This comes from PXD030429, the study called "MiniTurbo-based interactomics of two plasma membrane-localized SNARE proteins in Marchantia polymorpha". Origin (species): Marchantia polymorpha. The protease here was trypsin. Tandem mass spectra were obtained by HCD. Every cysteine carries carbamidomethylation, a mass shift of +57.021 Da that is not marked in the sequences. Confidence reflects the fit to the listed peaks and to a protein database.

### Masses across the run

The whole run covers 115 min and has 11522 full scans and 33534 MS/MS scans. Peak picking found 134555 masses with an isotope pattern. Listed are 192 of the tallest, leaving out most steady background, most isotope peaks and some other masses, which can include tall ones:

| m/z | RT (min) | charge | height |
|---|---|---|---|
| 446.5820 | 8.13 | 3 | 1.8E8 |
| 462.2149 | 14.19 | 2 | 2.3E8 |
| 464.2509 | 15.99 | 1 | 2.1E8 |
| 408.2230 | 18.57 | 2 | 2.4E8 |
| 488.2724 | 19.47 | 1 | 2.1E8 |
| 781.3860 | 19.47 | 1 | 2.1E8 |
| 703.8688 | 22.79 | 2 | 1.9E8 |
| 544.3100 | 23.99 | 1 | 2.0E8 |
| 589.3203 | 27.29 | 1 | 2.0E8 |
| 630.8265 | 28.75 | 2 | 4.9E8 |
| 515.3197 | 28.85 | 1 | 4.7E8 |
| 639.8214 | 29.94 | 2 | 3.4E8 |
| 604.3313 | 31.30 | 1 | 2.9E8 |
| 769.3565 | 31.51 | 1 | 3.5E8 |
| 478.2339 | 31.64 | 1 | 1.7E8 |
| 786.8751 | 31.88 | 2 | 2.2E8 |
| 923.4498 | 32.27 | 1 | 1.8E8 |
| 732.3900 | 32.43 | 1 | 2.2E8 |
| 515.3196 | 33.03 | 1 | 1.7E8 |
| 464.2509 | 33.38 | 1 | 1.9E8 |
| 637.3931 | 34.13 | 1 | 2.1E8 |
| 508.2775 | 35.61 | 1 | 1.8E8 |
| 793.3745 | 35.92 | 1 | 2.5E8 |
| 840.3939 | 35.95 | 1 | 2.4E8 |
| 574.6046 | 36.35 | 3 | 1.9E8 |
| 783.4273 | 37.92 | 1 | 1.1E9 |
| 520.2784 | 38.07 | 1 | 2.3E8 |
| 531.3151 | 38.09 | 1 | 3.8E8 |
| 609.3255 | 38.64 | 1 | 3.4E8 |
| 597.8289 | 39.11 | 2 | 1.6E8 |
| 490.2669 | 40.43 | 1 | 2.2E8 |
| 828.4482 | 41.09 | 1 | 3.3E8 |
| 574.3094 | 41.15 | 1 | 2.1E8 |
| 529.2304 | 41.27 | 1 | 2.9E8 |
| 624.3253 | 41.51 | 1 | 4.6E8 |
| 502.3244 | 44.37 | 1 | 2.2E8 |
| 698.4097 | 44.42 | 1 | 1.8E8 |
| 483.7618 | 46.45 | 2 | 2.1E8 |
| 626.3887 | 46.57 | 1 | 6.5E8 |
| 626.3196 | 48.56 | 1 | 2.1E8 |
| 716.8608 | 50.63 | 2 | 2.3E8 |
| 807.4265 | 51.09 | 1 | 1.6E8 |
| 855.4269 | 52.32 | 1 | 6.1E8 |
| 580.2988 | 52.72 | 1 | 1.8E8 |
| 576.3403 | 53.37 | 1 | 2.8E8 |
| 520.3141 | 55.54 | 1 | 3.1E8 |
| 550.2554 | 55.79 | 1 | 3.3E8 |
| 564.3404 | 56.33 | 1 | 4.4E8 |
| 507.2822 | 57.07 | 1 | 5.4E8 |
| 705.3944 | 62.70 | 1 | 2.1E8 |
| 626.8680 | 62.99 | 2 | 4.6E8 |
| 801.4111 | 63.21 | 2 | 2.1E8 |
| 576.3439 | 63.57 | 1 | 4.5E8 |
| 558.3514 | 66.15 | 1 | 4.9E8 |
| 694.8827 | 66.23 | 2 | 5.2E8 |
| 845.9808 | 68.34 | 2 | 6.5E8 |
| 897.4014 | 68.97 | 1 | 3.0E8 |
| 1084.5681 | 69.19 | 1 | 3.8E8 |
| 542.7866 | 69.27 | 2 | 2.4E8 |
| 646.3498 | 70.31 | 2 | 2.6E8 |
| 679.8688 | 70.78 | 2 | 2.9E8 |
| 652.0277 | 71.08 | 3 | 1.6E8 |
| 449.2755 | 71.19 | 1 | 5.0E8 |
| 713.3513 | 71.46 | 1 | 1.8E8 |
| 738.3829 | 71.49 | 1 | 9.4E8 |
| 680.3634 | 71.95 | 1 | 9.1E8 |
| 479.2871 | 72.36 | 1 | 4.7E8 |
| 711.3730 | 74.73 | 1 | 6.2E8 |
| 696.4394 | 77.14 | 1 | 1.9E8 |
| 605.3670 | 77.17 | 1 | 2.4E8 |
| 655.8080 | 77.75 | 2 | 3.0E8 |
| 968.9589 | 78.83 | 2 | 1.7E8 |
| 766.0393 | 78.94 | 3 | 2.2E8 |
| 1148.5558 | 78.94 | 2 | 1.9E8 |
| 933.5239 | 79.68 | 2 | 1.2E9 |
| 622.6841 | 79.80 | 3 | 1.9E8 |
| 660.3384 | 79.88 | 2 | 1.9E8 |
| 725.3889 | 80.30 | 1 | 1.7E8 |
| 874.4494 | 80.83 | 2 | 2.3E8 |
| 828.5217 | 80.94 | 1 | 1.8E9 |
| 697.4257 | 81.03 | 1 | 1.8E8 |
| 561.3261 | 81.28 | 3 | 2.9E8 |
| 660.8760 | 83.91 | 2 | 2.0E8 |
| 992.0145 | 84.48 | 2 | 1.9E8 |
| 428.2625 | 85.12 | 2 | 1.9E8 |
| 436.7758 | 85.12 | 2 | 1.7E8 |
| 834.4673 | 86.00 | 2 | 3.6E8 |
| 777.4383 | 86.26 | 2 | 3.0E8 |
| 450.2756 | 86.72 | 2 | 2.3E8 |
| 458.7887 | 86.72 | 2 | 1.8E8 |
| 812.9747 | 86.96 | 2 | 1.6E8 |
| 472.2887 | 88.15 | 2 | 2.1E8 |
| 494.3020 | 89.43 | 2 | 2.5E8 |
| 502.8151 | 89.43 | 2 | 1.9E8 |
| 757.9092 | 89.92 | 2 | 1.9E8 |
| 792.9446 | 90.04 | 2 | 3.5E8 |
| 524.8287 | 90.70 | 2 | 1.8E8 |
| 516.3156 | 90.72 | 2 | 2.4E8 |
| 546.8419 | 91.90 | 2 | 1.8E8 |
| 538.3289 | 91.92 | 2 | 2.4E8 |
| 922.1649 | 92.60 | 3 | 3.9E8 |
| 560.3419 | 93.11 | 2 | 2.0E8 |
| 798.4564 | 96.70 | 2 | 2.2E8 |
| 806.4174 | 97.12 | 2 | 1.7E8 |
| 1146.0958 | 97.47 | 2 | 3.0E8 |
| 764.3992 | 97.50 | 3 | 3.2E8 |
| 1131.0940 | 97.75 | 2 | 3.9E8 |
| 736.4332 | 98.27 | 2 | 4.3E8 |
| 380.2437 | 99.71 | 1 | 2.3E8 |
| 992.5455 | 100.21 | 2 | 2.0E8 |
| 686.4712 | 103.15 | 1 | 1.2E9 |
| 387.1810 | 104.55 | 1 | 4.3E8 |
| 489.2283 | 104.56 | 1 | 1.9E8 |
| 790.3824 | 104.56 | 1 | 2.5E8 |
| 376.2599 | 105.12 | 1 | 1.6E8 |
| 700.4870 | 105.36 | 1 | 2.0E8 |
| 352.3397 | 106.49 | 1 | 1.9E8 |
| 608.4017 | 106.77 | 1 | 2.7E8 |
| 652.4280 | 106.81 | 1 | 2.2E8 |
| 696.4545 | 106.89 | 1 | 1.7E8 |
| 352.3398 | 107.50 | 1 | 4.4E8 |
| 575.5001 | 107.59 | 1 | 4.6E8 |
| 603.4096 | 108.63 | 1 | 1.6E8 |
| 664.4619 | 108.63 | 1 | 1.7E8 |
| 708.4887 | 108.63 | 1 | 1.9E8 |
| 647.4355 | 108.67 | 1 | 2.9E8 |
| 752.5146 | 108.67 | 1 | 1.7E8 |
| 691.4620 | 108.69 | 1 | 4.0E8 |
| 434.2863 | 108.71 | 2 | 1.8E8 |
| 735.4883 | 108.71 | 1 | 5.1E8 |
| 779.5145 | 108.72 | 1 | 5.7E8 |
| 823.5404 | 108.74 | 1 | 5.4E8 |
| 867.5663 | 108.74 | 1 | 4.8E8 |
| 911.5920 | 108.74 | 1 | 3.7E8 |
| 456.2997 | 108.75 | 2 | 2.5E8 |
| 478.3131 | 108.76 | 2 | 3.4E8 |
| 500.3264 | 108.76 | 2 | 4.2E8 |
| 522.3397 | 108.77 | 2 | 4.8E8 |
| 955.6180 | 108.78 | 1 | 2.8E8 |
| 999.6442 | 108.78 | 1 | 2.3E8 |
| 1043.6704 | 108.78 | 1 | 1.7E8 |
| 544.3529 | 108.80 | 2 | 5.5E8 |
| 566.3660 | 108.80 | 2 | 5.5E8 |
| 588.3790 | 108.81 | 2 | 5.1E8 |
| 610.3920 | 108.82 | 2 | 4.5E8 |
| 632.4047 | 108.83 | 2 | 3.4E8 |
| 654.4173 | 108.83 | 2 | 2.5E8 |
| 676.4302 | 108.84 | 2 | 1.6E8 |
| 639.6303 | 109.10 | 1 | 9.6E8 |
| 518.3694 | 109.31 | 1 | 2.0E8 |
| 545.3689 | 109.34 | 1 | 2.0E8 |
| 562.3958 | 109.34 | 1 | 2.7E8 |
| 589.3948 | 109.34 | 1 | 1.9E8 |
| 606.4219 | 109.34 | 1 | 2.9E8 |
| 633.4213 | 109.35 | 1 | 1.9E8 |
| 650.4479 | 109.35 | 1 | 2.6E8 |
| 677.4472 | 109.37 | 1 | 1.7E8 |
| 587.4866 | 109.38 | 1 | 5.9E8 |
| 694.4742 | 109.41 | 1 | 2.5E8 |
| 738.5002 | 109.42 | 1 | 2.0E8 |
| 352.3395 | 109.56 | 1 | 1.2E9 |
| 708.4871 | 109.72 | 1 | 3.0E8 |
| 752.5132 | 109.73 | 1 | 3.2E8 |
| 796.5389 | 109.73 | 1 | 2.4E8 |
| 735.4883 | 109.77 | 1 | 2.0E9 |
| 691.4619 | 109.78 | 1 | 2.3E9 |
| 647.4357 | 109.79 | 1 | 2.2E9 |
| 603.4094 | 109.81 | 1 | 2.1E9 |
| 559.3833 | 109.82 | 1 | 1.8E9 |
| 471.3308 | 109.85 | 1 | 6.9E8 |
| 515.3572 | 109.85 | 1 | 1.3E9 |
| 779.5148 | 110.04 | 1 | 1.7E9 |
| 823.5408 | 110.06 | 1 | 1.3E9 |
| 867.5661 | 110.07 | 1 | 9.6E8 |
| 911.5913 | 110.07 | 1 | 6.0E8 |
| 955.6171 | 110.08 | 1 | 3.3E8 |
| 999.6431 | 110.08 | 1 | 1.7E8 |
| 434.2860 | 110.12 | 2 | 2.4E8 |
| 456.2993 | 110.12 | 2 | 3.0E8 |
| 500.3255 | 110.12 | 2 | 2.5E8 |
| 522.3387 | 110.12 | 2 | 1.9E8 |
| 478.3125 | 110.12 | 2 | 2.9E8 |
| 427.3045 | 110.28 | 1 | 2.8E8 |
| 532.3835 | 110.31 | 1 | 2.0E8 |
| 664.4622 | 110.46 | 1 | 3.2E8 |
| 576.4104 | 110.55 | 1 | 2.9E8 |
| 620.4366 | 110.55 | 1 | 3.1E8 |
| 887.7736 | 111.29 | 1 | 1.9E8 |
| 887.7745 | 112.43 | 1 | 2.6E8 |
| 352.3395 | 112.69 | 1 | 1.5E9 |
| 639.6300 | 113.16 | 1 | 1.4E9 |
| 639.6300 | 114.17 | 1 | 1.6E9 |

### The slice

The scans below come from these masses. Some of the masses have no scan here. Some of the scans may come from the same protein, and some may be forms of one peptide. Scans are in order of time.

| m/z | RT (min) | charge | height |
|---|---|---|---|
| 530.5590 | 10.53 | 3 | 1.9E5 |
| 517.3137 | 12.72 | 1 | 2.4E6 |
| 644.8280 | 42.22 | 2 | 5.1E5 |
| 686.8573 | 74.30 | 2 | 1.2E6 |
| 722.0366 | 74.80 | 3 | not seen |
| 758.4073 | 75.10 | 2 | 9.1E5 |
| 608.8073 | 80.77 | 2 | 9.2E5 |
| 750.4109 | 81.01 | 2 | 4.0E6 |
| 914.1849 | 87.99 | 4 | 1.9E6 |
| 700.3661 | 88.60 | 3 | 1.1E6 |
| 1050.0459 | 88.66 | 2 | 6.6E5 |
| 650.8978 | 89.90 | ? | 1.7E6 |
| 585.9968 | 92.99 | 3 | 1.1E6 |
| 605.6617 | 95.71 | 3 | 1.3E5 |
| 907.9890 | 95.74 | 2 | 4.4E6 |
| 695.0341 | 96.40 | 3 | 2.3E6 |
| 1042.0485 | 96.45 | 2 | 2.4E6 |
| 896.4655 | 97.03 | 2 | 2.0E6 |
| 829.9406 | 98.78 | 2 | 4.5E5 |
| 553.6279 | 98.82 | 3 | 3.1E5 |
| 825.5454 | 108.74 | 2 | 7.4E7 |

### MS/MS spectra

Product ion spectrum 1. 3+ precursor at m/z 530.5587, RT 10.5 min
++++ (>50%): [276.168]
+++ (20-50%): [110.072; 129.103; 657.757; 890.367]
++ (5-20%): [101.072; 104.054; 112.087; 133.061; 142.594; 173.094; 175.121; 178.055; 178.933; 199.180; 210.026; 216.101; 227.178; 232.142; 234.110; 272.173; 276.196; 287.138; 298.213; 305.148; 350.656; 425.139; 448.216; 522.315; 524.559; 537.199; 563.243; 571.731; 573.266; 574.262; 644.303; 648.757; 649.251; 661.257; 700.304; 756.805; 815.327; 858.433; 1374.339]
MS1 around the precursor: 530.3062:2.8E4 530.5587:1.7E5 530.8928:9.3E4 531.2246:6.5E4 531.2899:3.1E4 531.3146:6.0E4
Annotated peaks:
y1	175.121
y2	276.168
y4	448.216
y5	563.243
y6	700.304
y6++	350.656
y7	815.327
b5	573.266
b5++	287.138
b6	644.303
b8	890.367
b10++	571.731
b12++	657.757
y4-NH3++	216.101
b12-H2O++	648.757
b12-NH3++	649.251
precursor-H2O+++	524.559
immonium M	104.054
immonium H	110.072
immonium R-NH3	112.087
Suggested sequence: RGTEEAMDHDGDTR
Assignment confidence: almost certain, 99%

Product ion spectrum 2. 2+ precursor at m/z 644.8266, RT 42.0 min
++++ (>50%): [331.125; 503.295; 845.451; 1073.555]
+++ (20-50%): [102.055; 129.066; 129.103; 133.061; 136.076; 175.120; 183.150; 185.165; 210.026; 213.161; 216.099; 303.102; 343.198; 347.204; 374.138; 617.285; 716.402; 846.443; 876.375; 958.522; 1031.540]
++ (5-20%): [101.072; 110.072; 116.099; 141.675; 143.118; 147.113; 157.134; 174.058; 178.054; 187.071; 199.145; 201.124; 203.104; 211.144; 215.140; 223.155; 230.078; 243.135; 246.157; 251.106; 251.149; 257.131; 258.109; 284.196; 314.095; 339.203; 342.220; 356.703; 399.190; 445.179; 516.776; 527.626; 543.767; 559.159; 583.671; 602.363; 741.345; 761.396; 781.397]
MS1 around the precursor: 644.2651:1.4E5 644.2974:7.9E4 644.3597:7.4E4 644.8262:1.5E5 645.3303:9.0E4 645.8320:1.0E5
Annotated peaks:
y1	175.120
y2	246.157
y3	347.204
y5	503.295
y6	602.363
y7	716.402
y8	845.451
y9	958.522
y10	1073.555
b2	216.099
b3	331.125
b3-NH3	314.095
immonium E	102.055
Suggested sequence: TNDIENVGVTAR
Assignment confidence: almost certain, 99%

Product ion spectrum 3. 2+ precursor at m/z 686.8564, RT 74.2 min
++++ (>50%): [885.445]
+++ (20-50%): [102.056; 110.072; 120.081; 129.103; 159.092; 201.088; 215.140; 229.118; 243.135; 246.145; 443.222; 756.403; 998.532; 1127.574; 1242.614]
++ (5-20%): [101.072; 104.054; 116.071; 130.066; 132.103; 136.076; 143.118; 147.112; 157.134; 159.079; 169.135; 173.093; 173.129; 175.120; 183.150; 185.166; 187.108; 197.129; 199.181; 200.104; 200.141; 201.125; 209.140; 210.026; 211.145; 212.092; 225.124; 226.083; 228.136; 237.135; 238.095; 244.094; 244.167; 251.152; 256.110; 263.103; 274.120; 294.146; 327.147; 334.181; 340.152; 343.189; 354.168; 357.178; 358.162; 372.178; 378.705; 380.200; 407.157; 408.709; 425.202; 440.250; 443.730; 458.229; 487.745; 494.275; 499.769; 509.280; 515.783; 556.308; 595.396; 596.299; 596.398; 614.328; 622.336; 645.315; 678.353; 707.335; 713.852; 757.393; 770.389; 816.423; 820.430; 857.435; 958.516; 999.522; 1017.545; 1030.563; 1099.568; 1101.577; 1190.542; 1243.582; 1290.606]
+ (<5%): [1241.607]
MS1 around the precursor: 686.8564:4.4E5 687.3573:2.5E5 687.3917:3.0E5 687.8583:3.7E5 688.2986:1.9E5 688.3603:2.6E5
Annotated peaks:
y1	132.103
y2	246.145
b6	614.328
b7++	343.189
b8	756.403
b8++	378.705
b9	885.445
b9++	443.222
b10	998.532
b10++	499.769
b11	1127.574
b12	1241.607
y2-H2O	228.136
y2-NH3	229.118
y3-H2O	357.178
y3-NH3	358.162
b5-H2O	509.280
b7-H2O++	334.181
precursor-NH3++	678.353
internal ELE-H2O	354.168
internal ELE	372.178
immonium E	102.056
Suggested sequence: RAGELSAAELENL
Assignment confidence: almost certain, 99%

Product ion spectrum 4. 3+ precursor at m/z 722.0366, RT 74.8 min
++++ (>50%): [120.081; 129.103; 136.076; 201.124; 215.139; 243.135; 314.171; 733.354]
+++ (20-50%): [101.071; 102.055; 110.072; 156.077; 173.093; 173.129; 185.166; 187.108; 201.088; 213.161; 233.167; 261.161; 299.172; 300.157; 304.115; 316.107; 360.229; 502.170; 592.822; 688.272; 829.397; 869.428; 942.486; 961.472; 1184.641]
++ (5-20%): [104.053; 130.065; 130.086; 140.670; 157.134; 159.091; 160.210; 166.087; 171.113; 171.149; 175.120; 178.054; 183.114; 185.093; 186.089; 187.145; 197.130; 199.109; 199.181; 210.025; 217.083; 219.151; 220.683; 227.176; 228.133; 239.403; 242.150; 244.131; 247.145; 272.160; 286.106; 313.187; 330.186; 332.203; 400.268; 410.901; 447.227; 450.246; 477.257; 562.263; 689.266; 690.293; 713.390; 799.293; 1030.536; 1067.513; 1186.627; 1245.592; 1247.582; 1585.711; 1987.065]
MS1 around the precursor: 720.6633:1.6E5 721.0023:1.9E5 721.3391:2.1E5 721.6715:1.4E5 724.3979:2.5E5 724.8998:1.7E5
Annotated peaks:
y3++	187.108
y6	713.390
y11	1184.641
y11++	592.822
y16++	869.428
y18++	961.472
b2	243.135
b3	314.171
y1-H2O	129.103
y1-NH3	130.086
a2	215.139
internal ALS	272.160
internal SDT	304.115
immonium E	102.055
immonium F	120.081
immonium Y	136.076
Suggested sequence: IEALSDTSYPGFGISPRPEK
Assignment confidence: more likely than not, 80%

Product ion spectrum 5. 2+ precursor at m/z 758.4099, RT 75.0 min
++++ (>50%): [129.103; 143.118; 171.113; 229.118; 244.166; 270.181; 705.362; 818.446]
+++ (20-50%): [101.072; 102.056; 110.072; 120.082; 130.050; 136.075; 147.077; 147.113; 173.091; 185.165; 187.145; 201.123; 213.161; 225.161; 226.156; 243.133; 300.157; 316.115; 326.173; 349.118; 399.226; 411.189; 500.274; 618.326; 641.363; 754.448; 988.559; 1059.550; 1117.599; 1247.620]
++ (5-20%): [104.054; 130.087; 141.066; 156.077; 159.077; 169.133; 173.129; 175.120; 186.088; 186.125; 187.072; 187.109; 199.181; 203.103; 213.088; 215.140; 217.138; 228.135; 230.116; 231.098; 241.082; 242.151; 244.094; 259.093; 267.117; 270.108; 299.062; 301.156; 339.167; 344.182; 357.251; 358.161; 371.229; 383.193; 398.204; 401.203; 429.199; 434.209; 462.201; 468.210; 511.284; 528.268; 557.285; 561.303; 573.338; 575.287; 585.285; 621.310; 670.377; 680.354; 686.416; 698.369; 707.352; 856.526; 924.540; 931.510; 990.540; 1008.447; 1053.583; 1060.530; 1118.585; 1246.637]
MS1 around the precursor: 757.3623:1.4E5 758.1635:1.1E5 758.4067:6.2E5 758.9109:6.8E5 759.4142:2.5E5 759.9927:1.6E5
Annotated peaks:
y1	147.113
y2	244.166
y3	357.251
y5	561.303
y6	618.326
y7	705.362
y8	818.446
y10	988.559
y11	1117.599
y12	1246.637
b2	171.113
b3	270.181
b4	399.226
b5	528.268
b6	585.285
b7	698.369
y1-H2O	129.103
y1-NH3	130.087
y2-H2O	226.156
y7-CH4SO	641.363
y7-H2O++	344.182
y8-CH4SO	754.448
b7-H2O	680.354
a2	143.118
a4	371.229
a5	500.274
a7	670.377
internal EGI	300.157
internal EEG	316.115
internal SGGM[+15.9949]	349.118
internal VEE	358.161
internal EEGI	429.199
immonium E	102.056
immonium M	104.054
Suggested sequence: GLVEEGIISGGM[+15.9949]IPK
Assignment confidence: almost certain, 99%

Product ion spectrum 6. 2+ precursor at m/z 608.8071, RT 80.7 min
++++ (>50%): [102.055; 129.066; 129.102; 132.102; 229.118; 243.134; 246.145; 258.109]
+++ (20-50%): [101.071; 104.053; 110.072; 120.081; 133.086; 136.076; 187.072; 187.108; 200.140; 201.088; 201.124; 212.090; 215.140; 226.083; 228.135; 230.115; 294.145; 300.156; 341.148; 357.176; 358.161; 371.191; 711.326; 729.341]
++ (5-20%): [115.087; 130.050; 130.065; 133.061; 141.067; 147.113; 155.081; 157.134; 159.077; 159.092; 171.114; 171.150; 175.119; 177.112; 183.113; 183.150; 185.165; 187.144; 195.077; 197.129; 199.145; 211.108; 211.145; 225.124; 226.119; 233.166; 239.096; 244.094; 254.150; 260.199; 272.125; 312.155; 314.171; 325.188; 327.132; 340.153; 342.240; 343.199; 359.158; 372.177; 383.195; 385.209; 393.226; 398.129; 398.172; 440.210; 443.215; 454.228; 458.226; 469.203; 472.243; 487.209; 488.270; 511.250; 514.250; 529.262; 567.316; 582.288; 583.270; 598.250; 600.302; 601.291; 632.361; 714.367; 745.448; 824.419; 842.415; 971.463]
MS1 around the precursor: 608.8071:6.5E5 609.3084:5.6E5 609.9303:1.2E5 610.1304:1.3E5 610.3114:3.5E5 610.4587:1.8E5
Compared with scan 3, the neutral mass is about 156.10 Da lighter. Shared peaks include scan 3's y1 and y2. Shifted by that mass: that scan's b6 to 458.226 (b5 here), b8 to 600.302 (b7 here), b9 to 729.341 (b8 here), b10 to 842.415 (b9 here), b11 to 971.463 (b10 here).
Annotated peaks:
y1	132.102
y2	246.145
y4	488.270
b2	129.066
b3	258.109
b4	371.191
b5	458.226
b6	529.262
b7	600.302
b8	729.341
b9	842.415
b10	971.463
y2-H2O	228.135
y2-NH3	229.118
y3-H2O	357.176
y3-NH3	358.161
b5-H2O	440.210
b6-H2O	511.250
b7-H2O	582.288
b8-H2O	711.326
b9-H2O	824.419
a2	101.071
a3	230.115
a4	343.199
internal AAE	272.125
internal GEL	300.156
internal AEL	314.171
internal SAAE	359.158
internal ELE	372.177
internal AAEL	385.209
internal AELE	443.215
immonium E	102.055
Suggested sequence: AGELSAAELENL
Assignment confidence: almost certain, 99%

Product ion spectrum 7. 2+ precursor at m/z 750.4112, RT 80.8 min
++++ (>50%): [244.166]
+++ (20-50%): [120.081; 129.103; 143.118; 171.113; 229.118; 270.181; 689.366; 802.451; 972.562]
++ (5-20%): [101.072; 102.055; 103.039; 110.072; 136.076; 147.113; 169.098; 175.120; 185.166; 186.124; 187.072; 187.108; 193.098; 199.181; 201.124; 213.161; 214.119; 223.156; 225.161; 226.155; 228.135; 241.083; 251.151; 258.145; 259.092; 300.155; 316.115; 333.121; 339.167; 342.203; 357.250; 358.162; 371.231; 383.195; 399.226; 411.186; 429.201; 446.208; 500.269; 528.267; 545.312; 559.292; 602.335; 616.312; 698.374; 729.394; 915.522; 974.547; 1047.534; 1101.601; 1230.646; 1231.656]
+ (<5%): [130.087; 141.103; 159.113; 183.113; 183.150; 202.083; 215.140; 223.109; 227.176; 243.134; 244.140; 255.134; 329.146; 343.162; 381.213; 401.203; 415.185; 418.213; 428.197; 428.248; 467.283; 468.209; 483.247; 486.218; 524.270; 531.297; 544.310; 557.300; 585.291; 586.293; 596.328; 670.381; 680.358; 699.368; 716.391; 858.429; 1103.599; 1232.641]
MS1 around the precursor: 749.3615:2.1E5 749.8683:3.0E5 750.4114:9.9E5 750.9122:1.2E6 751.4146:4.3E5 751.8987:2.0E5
Relative to scan 5, this peptide measures about 16.00 Da lighter. Recurring here: scan 5's b3, b4, b5, b6, b7, y1, y2 and y3. Moved by the same mass: scan 5's y5 to 545.312, y6 to 602.335, y7 to 689.366, y8 to 802.451, y10 to 972.562.
Annotated peaks:
y1	147.113
y2	244.166
y3	357.250
y5	545.312
y6	602.335
y7	689.366
y8	802.451
y10	972.562
y11	1101.601
y12	1230.646
b2	171.113
b3	270.181
b4	399.226
b5	528.267
b6	585.291
b7	698.374
y1-H2O	129.103
y1-NH3	130.087
y2-H2O	226.155
b4-H2O	381.213
b7-H2O	680.358
a2	143.118
a4	371.231
a5	500.269
a7	670.381
internal IS-H2O	183.113
internal LV-CO	185.166
internal EG	187.072
internal II-CO	199.181
internal IS	201.124
internal SGG	202.083
internal LV	213.161
internal II	227.176
internal VE	229.118
internal EE-H2O	241.083
internal ISG	258.145
internal EE	259.092
internal EGI	300.155
internal EEG	316.115
internal SGGM	333.121
internal LVE	342.203
internal VEE	358.162
internal VEEG	415.185
internal EEGI	429.201
immonium E	102.055
y12 isotope	1231.656
Suggested sequence: GLVEEGIISGGMIPK
Assignment confidence: almost certain, 99%

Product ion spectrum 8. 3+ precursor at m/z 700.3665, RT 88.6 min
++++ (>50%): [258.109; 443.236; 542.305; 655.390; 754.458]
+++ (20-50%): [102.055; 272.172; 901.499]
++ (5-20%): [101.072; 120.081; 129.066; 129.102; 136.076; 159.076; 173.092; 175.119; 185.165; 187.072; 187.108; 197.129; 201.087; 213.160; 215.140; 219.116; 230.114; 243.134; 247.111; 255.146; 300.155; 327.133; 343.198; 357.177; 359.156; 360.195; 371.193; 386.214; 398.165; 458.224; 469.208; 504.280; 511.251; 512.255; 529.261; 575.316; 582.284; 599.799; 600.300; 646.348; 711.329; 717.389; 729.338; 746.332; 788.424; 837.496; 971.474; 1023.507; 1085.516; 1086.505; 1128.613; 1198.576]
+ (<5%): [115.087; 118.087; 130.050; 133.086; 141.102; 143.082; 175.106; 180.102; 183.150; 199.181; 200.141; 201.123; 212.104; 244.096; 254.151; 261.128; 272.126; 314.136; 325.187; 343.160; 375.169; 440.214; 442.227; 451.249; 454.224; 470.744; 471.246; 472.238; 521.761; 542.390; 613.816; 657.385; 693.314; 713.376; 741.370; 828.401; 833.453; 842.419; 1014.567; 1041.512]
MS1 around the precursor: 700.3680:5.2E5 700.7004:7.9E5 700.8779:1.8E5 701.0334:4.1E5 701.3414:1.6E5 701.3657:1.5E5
Against scan 6, the neutral mass is about 882.48 Da heavier. Recurring here: scan 6's b3, b4, b5, b6, b7, b8, b9 and b10. Moved by the same mass: scan 6's y1 to 1014.567 (y9 here), y2 to 1128.613 (y10 here).
Annotated peaks:
y1	175.119
y2	272.172
y3	386.214
y4	443.236
y5	542.305
y6	655.390
y7	754.458
y8	901.499
y8++	451.249
y9	1014.567
y10	1128.613
b2	129.066
b3	258.109
b4	371.193
b5	458.224
b6	529.261
b7	600.300
b8	729.338
b9	842.419
b10	971.474
b11	1085.516
y2-NH3	255.146
y8-CH4SO	837.496
b5-H2O	440.214
b6-H2O	511.251
b7-H2O	582.284
b8-H2O	711.329
a2	101.072
a3	230.114
a4	343.198
internal AA-CO	115.087
internal AA	143.082
internal SA	159.076
internal AE-CO	173.092
internal VI-CO	185.165
internal GE	187.072
internal AE	201.087
internal LS	201.123
internal NP	212.104
internal VI	213.160
internal EL-CO	215.140
internal M[+15.9949]V-CO	219.116
internal EL	243.134
internal M[+15.9949]V	247.111
internal LM[+15.9949]	261.128
internal AAE	272.126
internal GEL	300.155
internal LEN	357.177
internal SAAE	359.156
internal LM[+15.9949]V	360.195
internal NLM[+15.9949]	375.169
immonium E	102.055
Suggested sequence: AGELSAAELENLM[+15.9949]VIVGNPR
Assignment confidence: almost certain, 99%

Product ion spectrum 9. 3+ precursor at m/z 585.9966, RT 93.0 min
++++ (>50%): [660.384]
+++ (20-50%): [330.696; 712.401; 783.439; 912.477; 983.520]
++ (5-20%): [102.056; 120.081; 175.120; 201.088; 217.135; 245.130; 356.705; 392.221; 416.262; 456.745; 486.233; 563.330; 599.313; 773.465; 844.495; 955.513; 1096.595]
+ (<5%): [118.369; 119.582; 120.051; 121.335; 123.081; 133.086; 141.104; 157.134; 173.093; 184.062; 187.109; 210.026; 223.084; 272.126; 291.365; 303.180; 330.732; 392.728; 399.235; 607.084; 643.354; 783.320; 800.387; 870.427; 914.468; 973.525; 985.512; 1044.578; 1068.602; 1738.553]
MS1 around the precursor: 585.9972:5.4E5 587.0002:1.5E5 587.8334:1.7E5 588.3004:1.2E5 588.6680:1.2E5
Annotated peaks:
y1	175.120
y2	303.180
y3	416.262
y4	563.330
y5	660.384
y5++	330.696
y6	773.465
y7	844.495
y9	1044.578
b4	486.233
b5	599.313
b6	712.401
b6++	356.705
b7	783.439
b7++	392.221
b8	912.477
b8++	456.745
b9	983.520
b10	1096.595
y3-NH3	399.235
y5-NH3	643.354
a10	1068.602
internal AE-CO	173.093
internal AE	201.088
internal PF-CO	217.135
internal PF	245.130
internal AEA	272.126
immonium E	102.056
immonium F	120.081
Suggested sequence: DRVDILAEALPFIQR
Assignment confidence: almost certain, 99%

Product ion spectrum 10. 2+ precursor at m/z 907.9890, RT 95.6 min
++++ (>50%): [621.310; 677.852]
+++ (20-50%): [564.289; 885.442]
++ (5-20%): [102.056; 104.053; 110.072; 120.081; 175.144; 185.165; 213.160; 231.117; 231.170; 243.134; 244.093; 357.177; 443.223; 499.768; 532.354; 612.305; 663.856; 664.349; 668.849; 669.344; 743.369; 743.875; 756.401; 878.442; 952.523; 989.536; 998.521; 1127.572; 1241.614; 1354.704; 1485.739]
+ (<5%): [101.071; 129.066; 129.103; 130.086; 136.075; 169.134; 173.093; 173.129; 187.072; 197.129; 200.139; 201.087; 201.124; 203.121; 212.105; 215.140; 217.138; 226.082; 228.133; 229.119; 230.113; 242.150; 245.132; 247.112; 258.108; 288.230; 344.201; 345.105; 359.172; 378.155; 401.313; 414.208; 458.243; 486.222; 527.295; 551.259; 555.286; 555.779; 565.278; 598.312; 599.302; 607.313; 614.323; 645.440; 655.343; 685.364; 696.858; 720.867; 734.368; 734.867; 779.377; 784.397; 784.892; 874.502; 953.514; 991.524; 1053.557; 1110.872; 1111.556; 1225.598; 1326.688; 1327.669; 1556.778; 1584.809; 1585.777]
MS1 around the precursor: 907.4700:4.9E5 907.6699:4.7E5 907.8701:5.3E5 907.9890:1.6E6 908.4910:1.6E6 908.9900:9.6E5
Compared with scan 3, this peptide measures about 442.27 Da heavier. The peaks in common include scan 3's b6, b8, b9, b9++, b10, b10++, b11 and b12.
Annotated peaks:
y2	231.170
b4	414.208
b5	527.295
b6	614.323
b7	685.364
b8	756.401
b9	885.442
b9++	443.223
b10	998.521
b10++	499.768
b11	1127.572
b11++	564.289
b12	1241.614
b12++	621.310
b13	1354.704
b13++	677.852
b14	1485.739
b14++	743.369
b15	1584.809
y2-H2O	213.160
b11-H2O++	555.286
b11-NH3++	555.779
b12-H2O++	612.305
b13-H2O++	668.849
b13-NH3++	669.344
b14-H2O++	734.368
b15-NH3++	784.397
internal AG-CO	101.071
internal AG	129.066
internal AE-CO	173.093
internal LS-CO	173.129
internal GE	187.072
internal NL-CO	200.139
internal AE	201.087
internal LS	201.124
internal MV-CO	203.121
internal SAA-H2O	212.105
internal EL-CO	215.140
internal LM-CO	217.138
internal EN-H2O	226.082
internal NL	228.133
internal SAA	230.113
internal MV	231.117
internal EL	243.134
internal EN	244.093
internal LM	245.132
internal AGE	258.108
internal LMV	344.201
internal LEN	357.177
internal NLM	359.172
internal NLMV	458.243
internal ELEN	486.222
immonium E	102.056
immonium M	104.053
b14-H2O++ isotope	734.867
b14++ isotope	743.875
b15-NH3++ isotope	784.892
Suggested sequence: RAGELSAAELENLMVIV
Assignment confidence: almost certain, 99%

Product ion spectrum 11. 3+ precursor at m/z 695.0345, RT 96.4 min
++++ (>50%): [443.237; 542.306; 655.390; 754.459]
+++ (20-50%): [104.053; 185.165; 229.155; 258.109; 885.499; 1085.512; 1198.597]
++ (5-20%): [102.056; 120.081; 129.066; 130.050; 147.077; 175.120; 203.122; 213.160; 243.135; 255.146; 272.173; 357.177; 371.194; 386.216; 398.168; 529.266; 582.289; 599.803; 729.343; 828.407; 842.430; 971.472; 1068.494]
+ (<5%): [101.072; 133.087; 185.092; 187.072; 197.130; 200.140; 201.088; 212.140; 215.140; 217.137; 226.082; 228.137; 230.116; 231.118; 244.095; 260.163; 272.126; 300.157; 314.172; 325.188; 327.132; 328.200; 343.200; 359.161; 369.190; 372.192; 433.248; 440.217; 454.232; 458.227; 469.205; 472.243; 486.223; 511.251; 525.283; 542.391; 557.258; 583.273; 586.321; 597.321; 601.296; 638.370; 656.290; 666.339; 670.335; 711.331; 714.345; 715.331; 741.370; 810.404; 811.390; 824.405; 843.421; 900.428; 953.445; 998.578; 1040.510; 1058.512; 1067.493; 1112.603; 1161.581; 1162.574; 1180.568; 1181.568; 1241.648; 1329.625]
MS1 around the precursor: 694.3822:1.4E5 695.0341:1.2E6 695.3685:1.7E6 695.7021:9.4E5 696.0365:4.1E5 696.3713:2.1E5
Compared with scan 8, this peptide measures about 16.00 Da lighter. The peaks in common include scan 8's b11, y1, y2, y3, y4, y5, y6 and y7. Shifted by that mass: that scan's y8 to 885.499, y9 to 998.578.
Annotated peaks:
y1	175.120
y2	272.173
y3	386.216
y4	443.237
y5	542.306
y6	655.390
y6++	328.200
y7	754.459
y8	885.499
y9	998.578
b2	129.066
b3	258.109
b4	371.194
b5	458.227
b6	529.266
b8	729.343
b9	842.430
b10	971.472
b11	1085.512
b12	1198.597
y2-NH3	255.146
y3-NH3	369.190
y5-NH3	525.283
y6-NH3	638.370
b5-H2O	440.217
b6-H2O	511.251
b7-H2O	582.289
b8-H2O	711.331
b11-NH3	1068.494
b12-NH3	1181.568
a2	101.072
a3	230.116
a4	343.200
internal VI-CO	185.165
internal GE	187.072
internal NL-CO	200.140
internal AE	201.088
internal MV-CO	203.122
internal VI	213.160
internal EL-CO	215.140
internal EN-H2O	226.082
internal NL	228.137
internal MV	231.118
internal EL	243.135
internal EN	244.095
internal AAE	272.126
internal GEL	300.157
internal AEL	314.172
internal LEN	357.177
internal ELEN	486.223
immonium E	102.056
immonium M	104.053
Suggested sequence: AGELSAAELENLMVIVGNPR
Assignment confidence: almost certain, 99%

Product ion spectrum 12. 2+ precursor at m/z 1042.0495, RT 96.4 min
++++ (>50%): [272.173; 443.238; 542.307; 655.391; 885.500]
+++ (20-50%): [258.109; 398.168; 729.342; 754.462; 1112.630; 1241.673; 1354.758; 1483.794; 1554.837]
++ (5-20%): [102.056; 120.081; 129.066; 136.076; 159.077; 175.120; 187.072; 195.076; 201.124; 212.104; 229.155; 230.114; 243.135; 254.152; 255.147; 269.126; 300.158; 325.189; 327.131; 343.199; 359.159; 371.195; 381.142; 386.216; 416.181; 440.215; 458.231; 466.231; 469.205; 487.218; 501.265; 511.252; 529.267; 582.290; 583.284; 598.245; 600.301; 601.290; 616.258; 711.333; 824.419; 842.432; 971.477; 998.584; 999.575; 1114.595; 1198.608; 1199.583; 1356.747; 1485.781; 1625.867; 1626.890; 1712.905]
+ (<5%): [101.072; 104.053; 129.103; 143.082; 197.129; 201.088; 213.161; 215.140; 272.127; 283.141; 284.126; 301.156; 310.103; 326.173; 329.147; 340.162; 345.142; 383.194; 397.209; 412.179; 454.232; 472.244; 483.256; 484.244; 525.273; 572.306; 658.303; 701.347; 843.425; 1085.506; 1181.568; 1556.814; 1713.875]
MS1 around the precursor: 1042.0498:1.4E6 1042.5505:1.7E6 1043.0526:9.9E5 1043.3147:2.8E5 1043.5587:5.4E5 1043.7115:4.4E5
The same neutral mass as scan 11, in a different charge state and at about the same time. Recurring here: scan 11's y2, y3, y4, y5, y6, y7, y8 and y9.
Annotated peaks:
y1	175.120
y2	272.173
y3	386.216
y4	443.238
y5	542.307
y6	655.391
y7	754.462
y8	885.500
y9	998.584
y10	1112.630
y11	1241.673
y12	1354.758
y13	1483.794
y14	1554.837
y15	1625.867
y16	1712.905
b2	129.066
b3	258.109
b4	371.195
b5	458.231
b6	529.267
b7	600.301
b8	729.342
b9	842.432
b10	971.477
b11	1085.506
b12	1198.608
y2-NH3	255.147
b5-H2O	440.215
b6-H2O	511.252
b7-H2O	582.290
b8-H2O	711.333
b9-H2O	824.419
b12-NH3	1181.568
a2	101.072
a3	230.114
a4	343.199
a6	501.265
a7	572.306
a8	701.347
internal AA	143.082
internal SA	159.077
internal GE	187.072
internal AE	201.088
internal LS	201.124
internal NP	212.104
internal VI	213.161
internal EL-CO	215.140
internal EL	243.135
internal GNP	269.126
internal AAE	272.127
internal GEL	300.158
internal SAAE	359.159
immonium E	102.056
immonium M	104.053
Suggested sequence: AGELSAAELENLMVIVGNPR
Assignment confidence: almost certain, 99%

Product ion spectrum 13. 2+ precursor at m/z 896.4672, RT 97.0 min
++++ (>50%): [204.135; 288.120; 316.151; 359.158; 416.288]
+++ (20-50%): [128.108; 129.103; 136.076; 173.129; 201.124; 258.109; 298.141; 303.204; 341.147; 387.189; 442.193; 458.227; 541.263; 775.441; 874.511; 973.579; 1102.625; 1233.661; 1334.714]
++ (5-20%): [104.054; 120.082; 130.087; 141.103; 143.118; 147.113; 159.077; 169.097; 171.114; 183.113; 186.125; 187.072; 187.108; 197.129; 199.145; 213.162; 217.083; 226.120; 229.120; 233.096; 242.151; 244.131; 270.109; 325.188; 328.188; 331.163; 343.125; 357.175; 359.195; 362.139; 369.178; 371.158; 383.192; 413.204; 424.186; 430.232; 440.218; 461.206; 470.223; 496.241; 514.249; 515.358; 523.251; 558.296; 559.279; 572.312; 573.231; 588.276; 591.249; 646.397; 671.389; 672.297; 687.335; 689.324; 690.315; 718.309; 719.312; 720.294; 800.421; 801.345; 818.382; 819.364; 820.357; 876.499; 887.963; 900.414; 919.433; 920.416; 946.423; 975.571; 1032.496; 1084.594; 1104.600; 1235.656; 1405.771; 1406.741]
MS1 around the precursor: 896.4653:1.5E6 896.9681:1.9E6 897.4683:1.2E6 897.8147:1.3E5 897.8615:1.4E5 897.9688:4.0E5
Annotated peaks:
y1	147.113
y2	204.135
y3	303.204
y4	416.288
y5	515.358
y6	646.397
y7	775.441
y8	874.511
y9	973.579
y10	1102.625
y11	1233.661
y12	1334.714
b2	201.124
b3	316.151
b4	387.189
b5	458.227
b6	559.279
b7	690.315
b8	819.364
y1-H2O	129.103
y1-NH3	130.087
y2-H2O	186.125
y2-NH3	187.108
b2-H2O	183.113
b3-H2O	298.141
b4-H2O	369.178
b5-H2O	440.218
b6-H2O	541.263
b8-H2O	801.345
b9-H2O	900.414
a2	173.129
a4	359.195
a5	430.232
precursor-NH3++	887.963
internal DA-CO	159.077
internal DA	187.072
internal VV	199.145
internal VL	213.162
internal TD	217.083
internal AAT-H2O	226.120
internal EV	229.120
internal TM	233.096
internal AAT	244.131
internal DAA	258.109
internal TDA-H2O	270.109
internal TDA	288.120
internal EVV	328.188
internal TDAA	359.158
internal TME	362.139
internal TMEV	461.206
immonium M	104.054
Suggested sequence: VTDAATMEVVEMVLVGK
Assignment confidence: almost certain, 99%

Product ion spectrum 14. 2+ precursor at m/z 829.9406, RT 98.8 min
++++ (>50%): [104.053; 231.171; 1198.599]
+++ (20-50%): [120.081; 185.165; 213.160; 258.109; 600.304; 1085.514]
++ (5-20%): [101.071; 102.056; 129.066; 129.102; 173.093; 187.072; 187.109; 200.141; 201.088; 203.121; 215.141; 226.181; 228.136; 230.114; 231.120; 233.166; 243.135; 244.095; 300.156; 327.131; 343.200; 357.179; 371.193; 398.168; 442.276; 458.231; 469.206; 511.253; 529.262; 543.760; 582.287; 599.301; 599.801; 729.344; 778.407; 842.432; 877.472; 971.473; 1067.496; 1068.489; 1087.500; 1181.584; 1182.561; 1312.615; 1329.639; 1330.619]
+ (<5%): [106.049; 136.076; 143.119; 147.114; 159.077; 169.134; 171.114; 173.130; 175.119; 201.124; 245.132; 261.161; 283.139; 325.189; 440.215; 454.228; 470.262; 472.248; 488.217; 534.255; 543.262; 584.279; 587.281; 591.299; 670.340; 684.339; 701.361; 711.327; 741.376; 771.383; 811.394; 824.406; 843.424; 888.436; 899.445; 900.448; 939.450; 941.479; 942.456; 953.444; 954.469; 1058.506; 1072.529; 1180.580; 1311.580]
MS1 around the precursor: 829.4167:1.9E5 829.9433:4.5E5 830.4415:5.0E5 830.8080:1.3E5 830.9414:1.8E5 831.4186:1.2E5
Against scan 10, the neutral mass is about 156.10 Da lighter. The peaks in common include that scan's y2. Shifted by that mass: scan 10's b4 to 258.109 (b3 here), b5 to 371.193 (b4 here), b6 to 458.231 (b5 here), b7 to 529.262 (b6 here), b8 to 600.304 (b7 here).
Annotated peaks:
y2	231.171
b2	129.066
b3	258.109
b4	371.193
b5	458.231
b6	529.262
b7	600.304
b8	729.344
b9	842.432
b10	971.473
b11	1085.514
b12	1198.599
b13	1329.639
y2-H2O	213.160
b5-H2O	440.215
b6-H2O	511.253
b7-H2O	582.287
b8-H2O	711.327
b11-H2O	1067.496
b11-NH3	1068.489
b12-H2O	1180.580
b12-NH3	1181.584
b13-NH3	1312.615
a2	101.071
a3	230.114
a4	343.200
internal SA	159.077
internal AE-CO	173.093
internal LS-CO	173.130
internal GE	187.072
internal NL-CO	200.141
internal AE	201.088
internal LS	201.124
internal EL-CO	215.141
internal NL	228.136
internal EL	243.135
internal EN	244.095
internal LM	245.132
internal GEL	300.156
internal LEN	357.179
internal LENL	470.262
internal ENLM	488.217
immonium E	102.056
immonium M	104.053
Suggested sequence: AGELSAAELENLMVIV
Assignment confidence: almost certain, 99%

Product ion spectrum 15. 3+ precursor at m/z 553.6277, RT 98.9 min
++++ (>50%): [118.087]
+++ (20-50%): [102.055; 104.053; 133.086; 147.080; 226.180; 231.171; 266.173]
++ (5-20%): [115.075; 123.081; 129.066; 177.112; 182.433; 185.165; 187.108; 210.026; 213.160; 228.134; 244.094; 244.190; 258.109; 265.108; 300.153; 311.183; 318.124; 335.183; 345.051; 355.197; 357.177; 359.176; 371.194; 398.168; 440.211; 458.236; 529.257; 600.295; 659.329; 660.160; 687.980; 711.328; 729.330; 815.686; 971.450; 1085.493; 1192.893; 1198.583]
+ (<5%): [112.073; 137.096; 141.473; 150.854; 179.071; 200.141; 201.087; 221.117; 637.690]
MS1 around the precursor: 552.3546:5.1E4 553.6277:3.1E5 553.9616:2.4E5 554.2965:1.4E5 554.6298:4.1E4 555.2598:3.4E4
Same neutral mass as scan 14, in a different charge state and at about the same time. The peaks in common include that scan's b3, b4, b6, b7, b8, b11, b12 and y2.
Annotated peaks:
y1	118.087
y2	231.171
b2	129.066
b3	258.109
b4	371.194
b6	529.257
b7	600.295
b8	729.330
b10	971.450
b11	1085.493
b12	1198.583
y2-H2O	213.160
b5-H2O	440.211
b8-H2O	711.328
internal AE	201.087
internal NL	228.134
internal GEL	300.153
internal LEN	357.177
immonium E	102.055
immonium M	104.053
Suggested sequence: AGELSAAELENLMVIV
Assignment confidence: almost certain, 99%

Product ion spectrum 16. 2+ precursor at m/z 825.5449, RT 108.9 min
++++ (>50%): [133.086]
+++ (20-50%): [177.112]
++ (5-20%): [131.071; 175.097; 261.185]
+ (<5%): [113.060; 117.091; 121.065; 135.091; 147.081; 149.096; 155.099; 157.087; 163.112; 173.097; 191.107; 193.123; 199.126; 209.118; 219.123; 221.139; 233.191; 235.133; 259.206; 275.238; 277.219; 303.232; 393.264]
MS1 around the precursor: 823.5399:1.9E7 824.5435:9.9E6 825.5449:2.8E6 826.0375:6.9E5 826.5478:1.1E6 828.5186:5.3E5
Annotated peaks: no assignments
Suggested sequence: no reliable match

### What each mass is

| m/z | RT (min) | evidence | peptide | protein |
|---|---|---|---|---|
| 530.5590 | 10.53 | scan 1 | RGTEEAMDHDGDTR | RRM domain-containing protein (A0A176VD18) |
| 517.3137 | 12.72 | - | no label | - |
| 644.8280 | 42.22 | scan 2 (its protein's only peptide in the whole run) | TNDIENVGVTAR | Probable alanine--tRNA ligase, chloroplastic (A0A176WPA5) (rests on one peptide) |
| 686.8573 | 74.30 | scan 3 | RAGELSAAELENL | 40S ribosomal protein S18 (A0A176W9K1) |
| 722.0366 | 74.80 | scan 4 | IEALSDTSYPGFGISPRPEK (uncertain) | RRM domain-containing protein (A0A176VD18), if the peptide is right |
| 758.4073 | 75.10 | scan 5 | GLVEEGIISGGM[+15.9949]IPK | acetylglutamate kinase (A0A176VTP7) |
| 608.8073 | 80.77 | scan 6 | AGELSAAELENL | 40S ribosomal protein S18 (A0A176W9K1) |
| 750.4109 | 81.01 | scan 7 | GLVEEGIISGGMIPK | acetylglutamate kinase (A0A176VTP7) |
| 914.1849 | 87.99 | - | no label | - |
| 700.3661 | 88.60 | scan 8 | AGELSAAELENLM[+15.9949]VIVGNPR | 40S ribosomal protein S18 (A0A176W9K1) |
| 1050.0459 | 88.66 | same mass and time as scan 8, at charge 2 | AGELSAAELENLM[+15.9949]VIVGNPR | 40S ribosomal protein S18 (A0A176W9K1) |
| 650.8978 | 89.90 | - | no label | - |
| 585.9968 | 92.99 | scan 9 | DRVDILAEALPFIQR | acetylglutamate kinase (A0A176VTP7) |
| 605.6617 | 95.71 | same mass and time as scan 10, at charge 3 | RAGELSAAELENLMVIV | 40S ribosomal protein S18 (A0A176W9K1) |
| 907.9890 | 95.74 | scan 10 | RAGELSAAELENLMVIV | 40S ribosomal protein S18 (A0A176W9K1) |
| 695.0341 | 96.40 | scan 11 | AGELSAAELENLMVIVGNPR | 40S ribosomal protein S18 (A0A176W9K1) |
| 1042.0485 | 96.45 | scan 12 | AGELSAAELENLMVIVGNPR | 40S ribosomal protein S18 (A0A176W9K1) |
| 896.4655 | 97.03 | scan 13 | VTDAATMEVVEMVLVGK | acetylglutamate kinase (A0A176VTP7) |
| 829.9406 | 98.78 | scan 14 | AGELSAAELENLMVIV | 40S ribosomal protein S18 (A0A176W9K1) |
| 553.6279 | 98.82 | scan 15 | AGELSAAELENLMVIV | 40S ribosomal protein S18 (A0A176W9K1) |
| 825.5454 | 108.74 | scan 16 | no label | - |

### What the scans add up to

- Scans 3, 6, 8, 10, 11, 12, 14 and 15: 5 peptides of 40S ribosomal protein S18 (AXG93_3884s1150, A0A176W9K1). These scans cover residues 55-75 of its 152 residues.
- Scans 5, 7, 9 and 13: 3 peptides of acetylglutamate kinase (AXG93_2752s1960, A0A176VTP7). These scans cover residues 71-85, 152-168 and 292-306 of its 371 residues.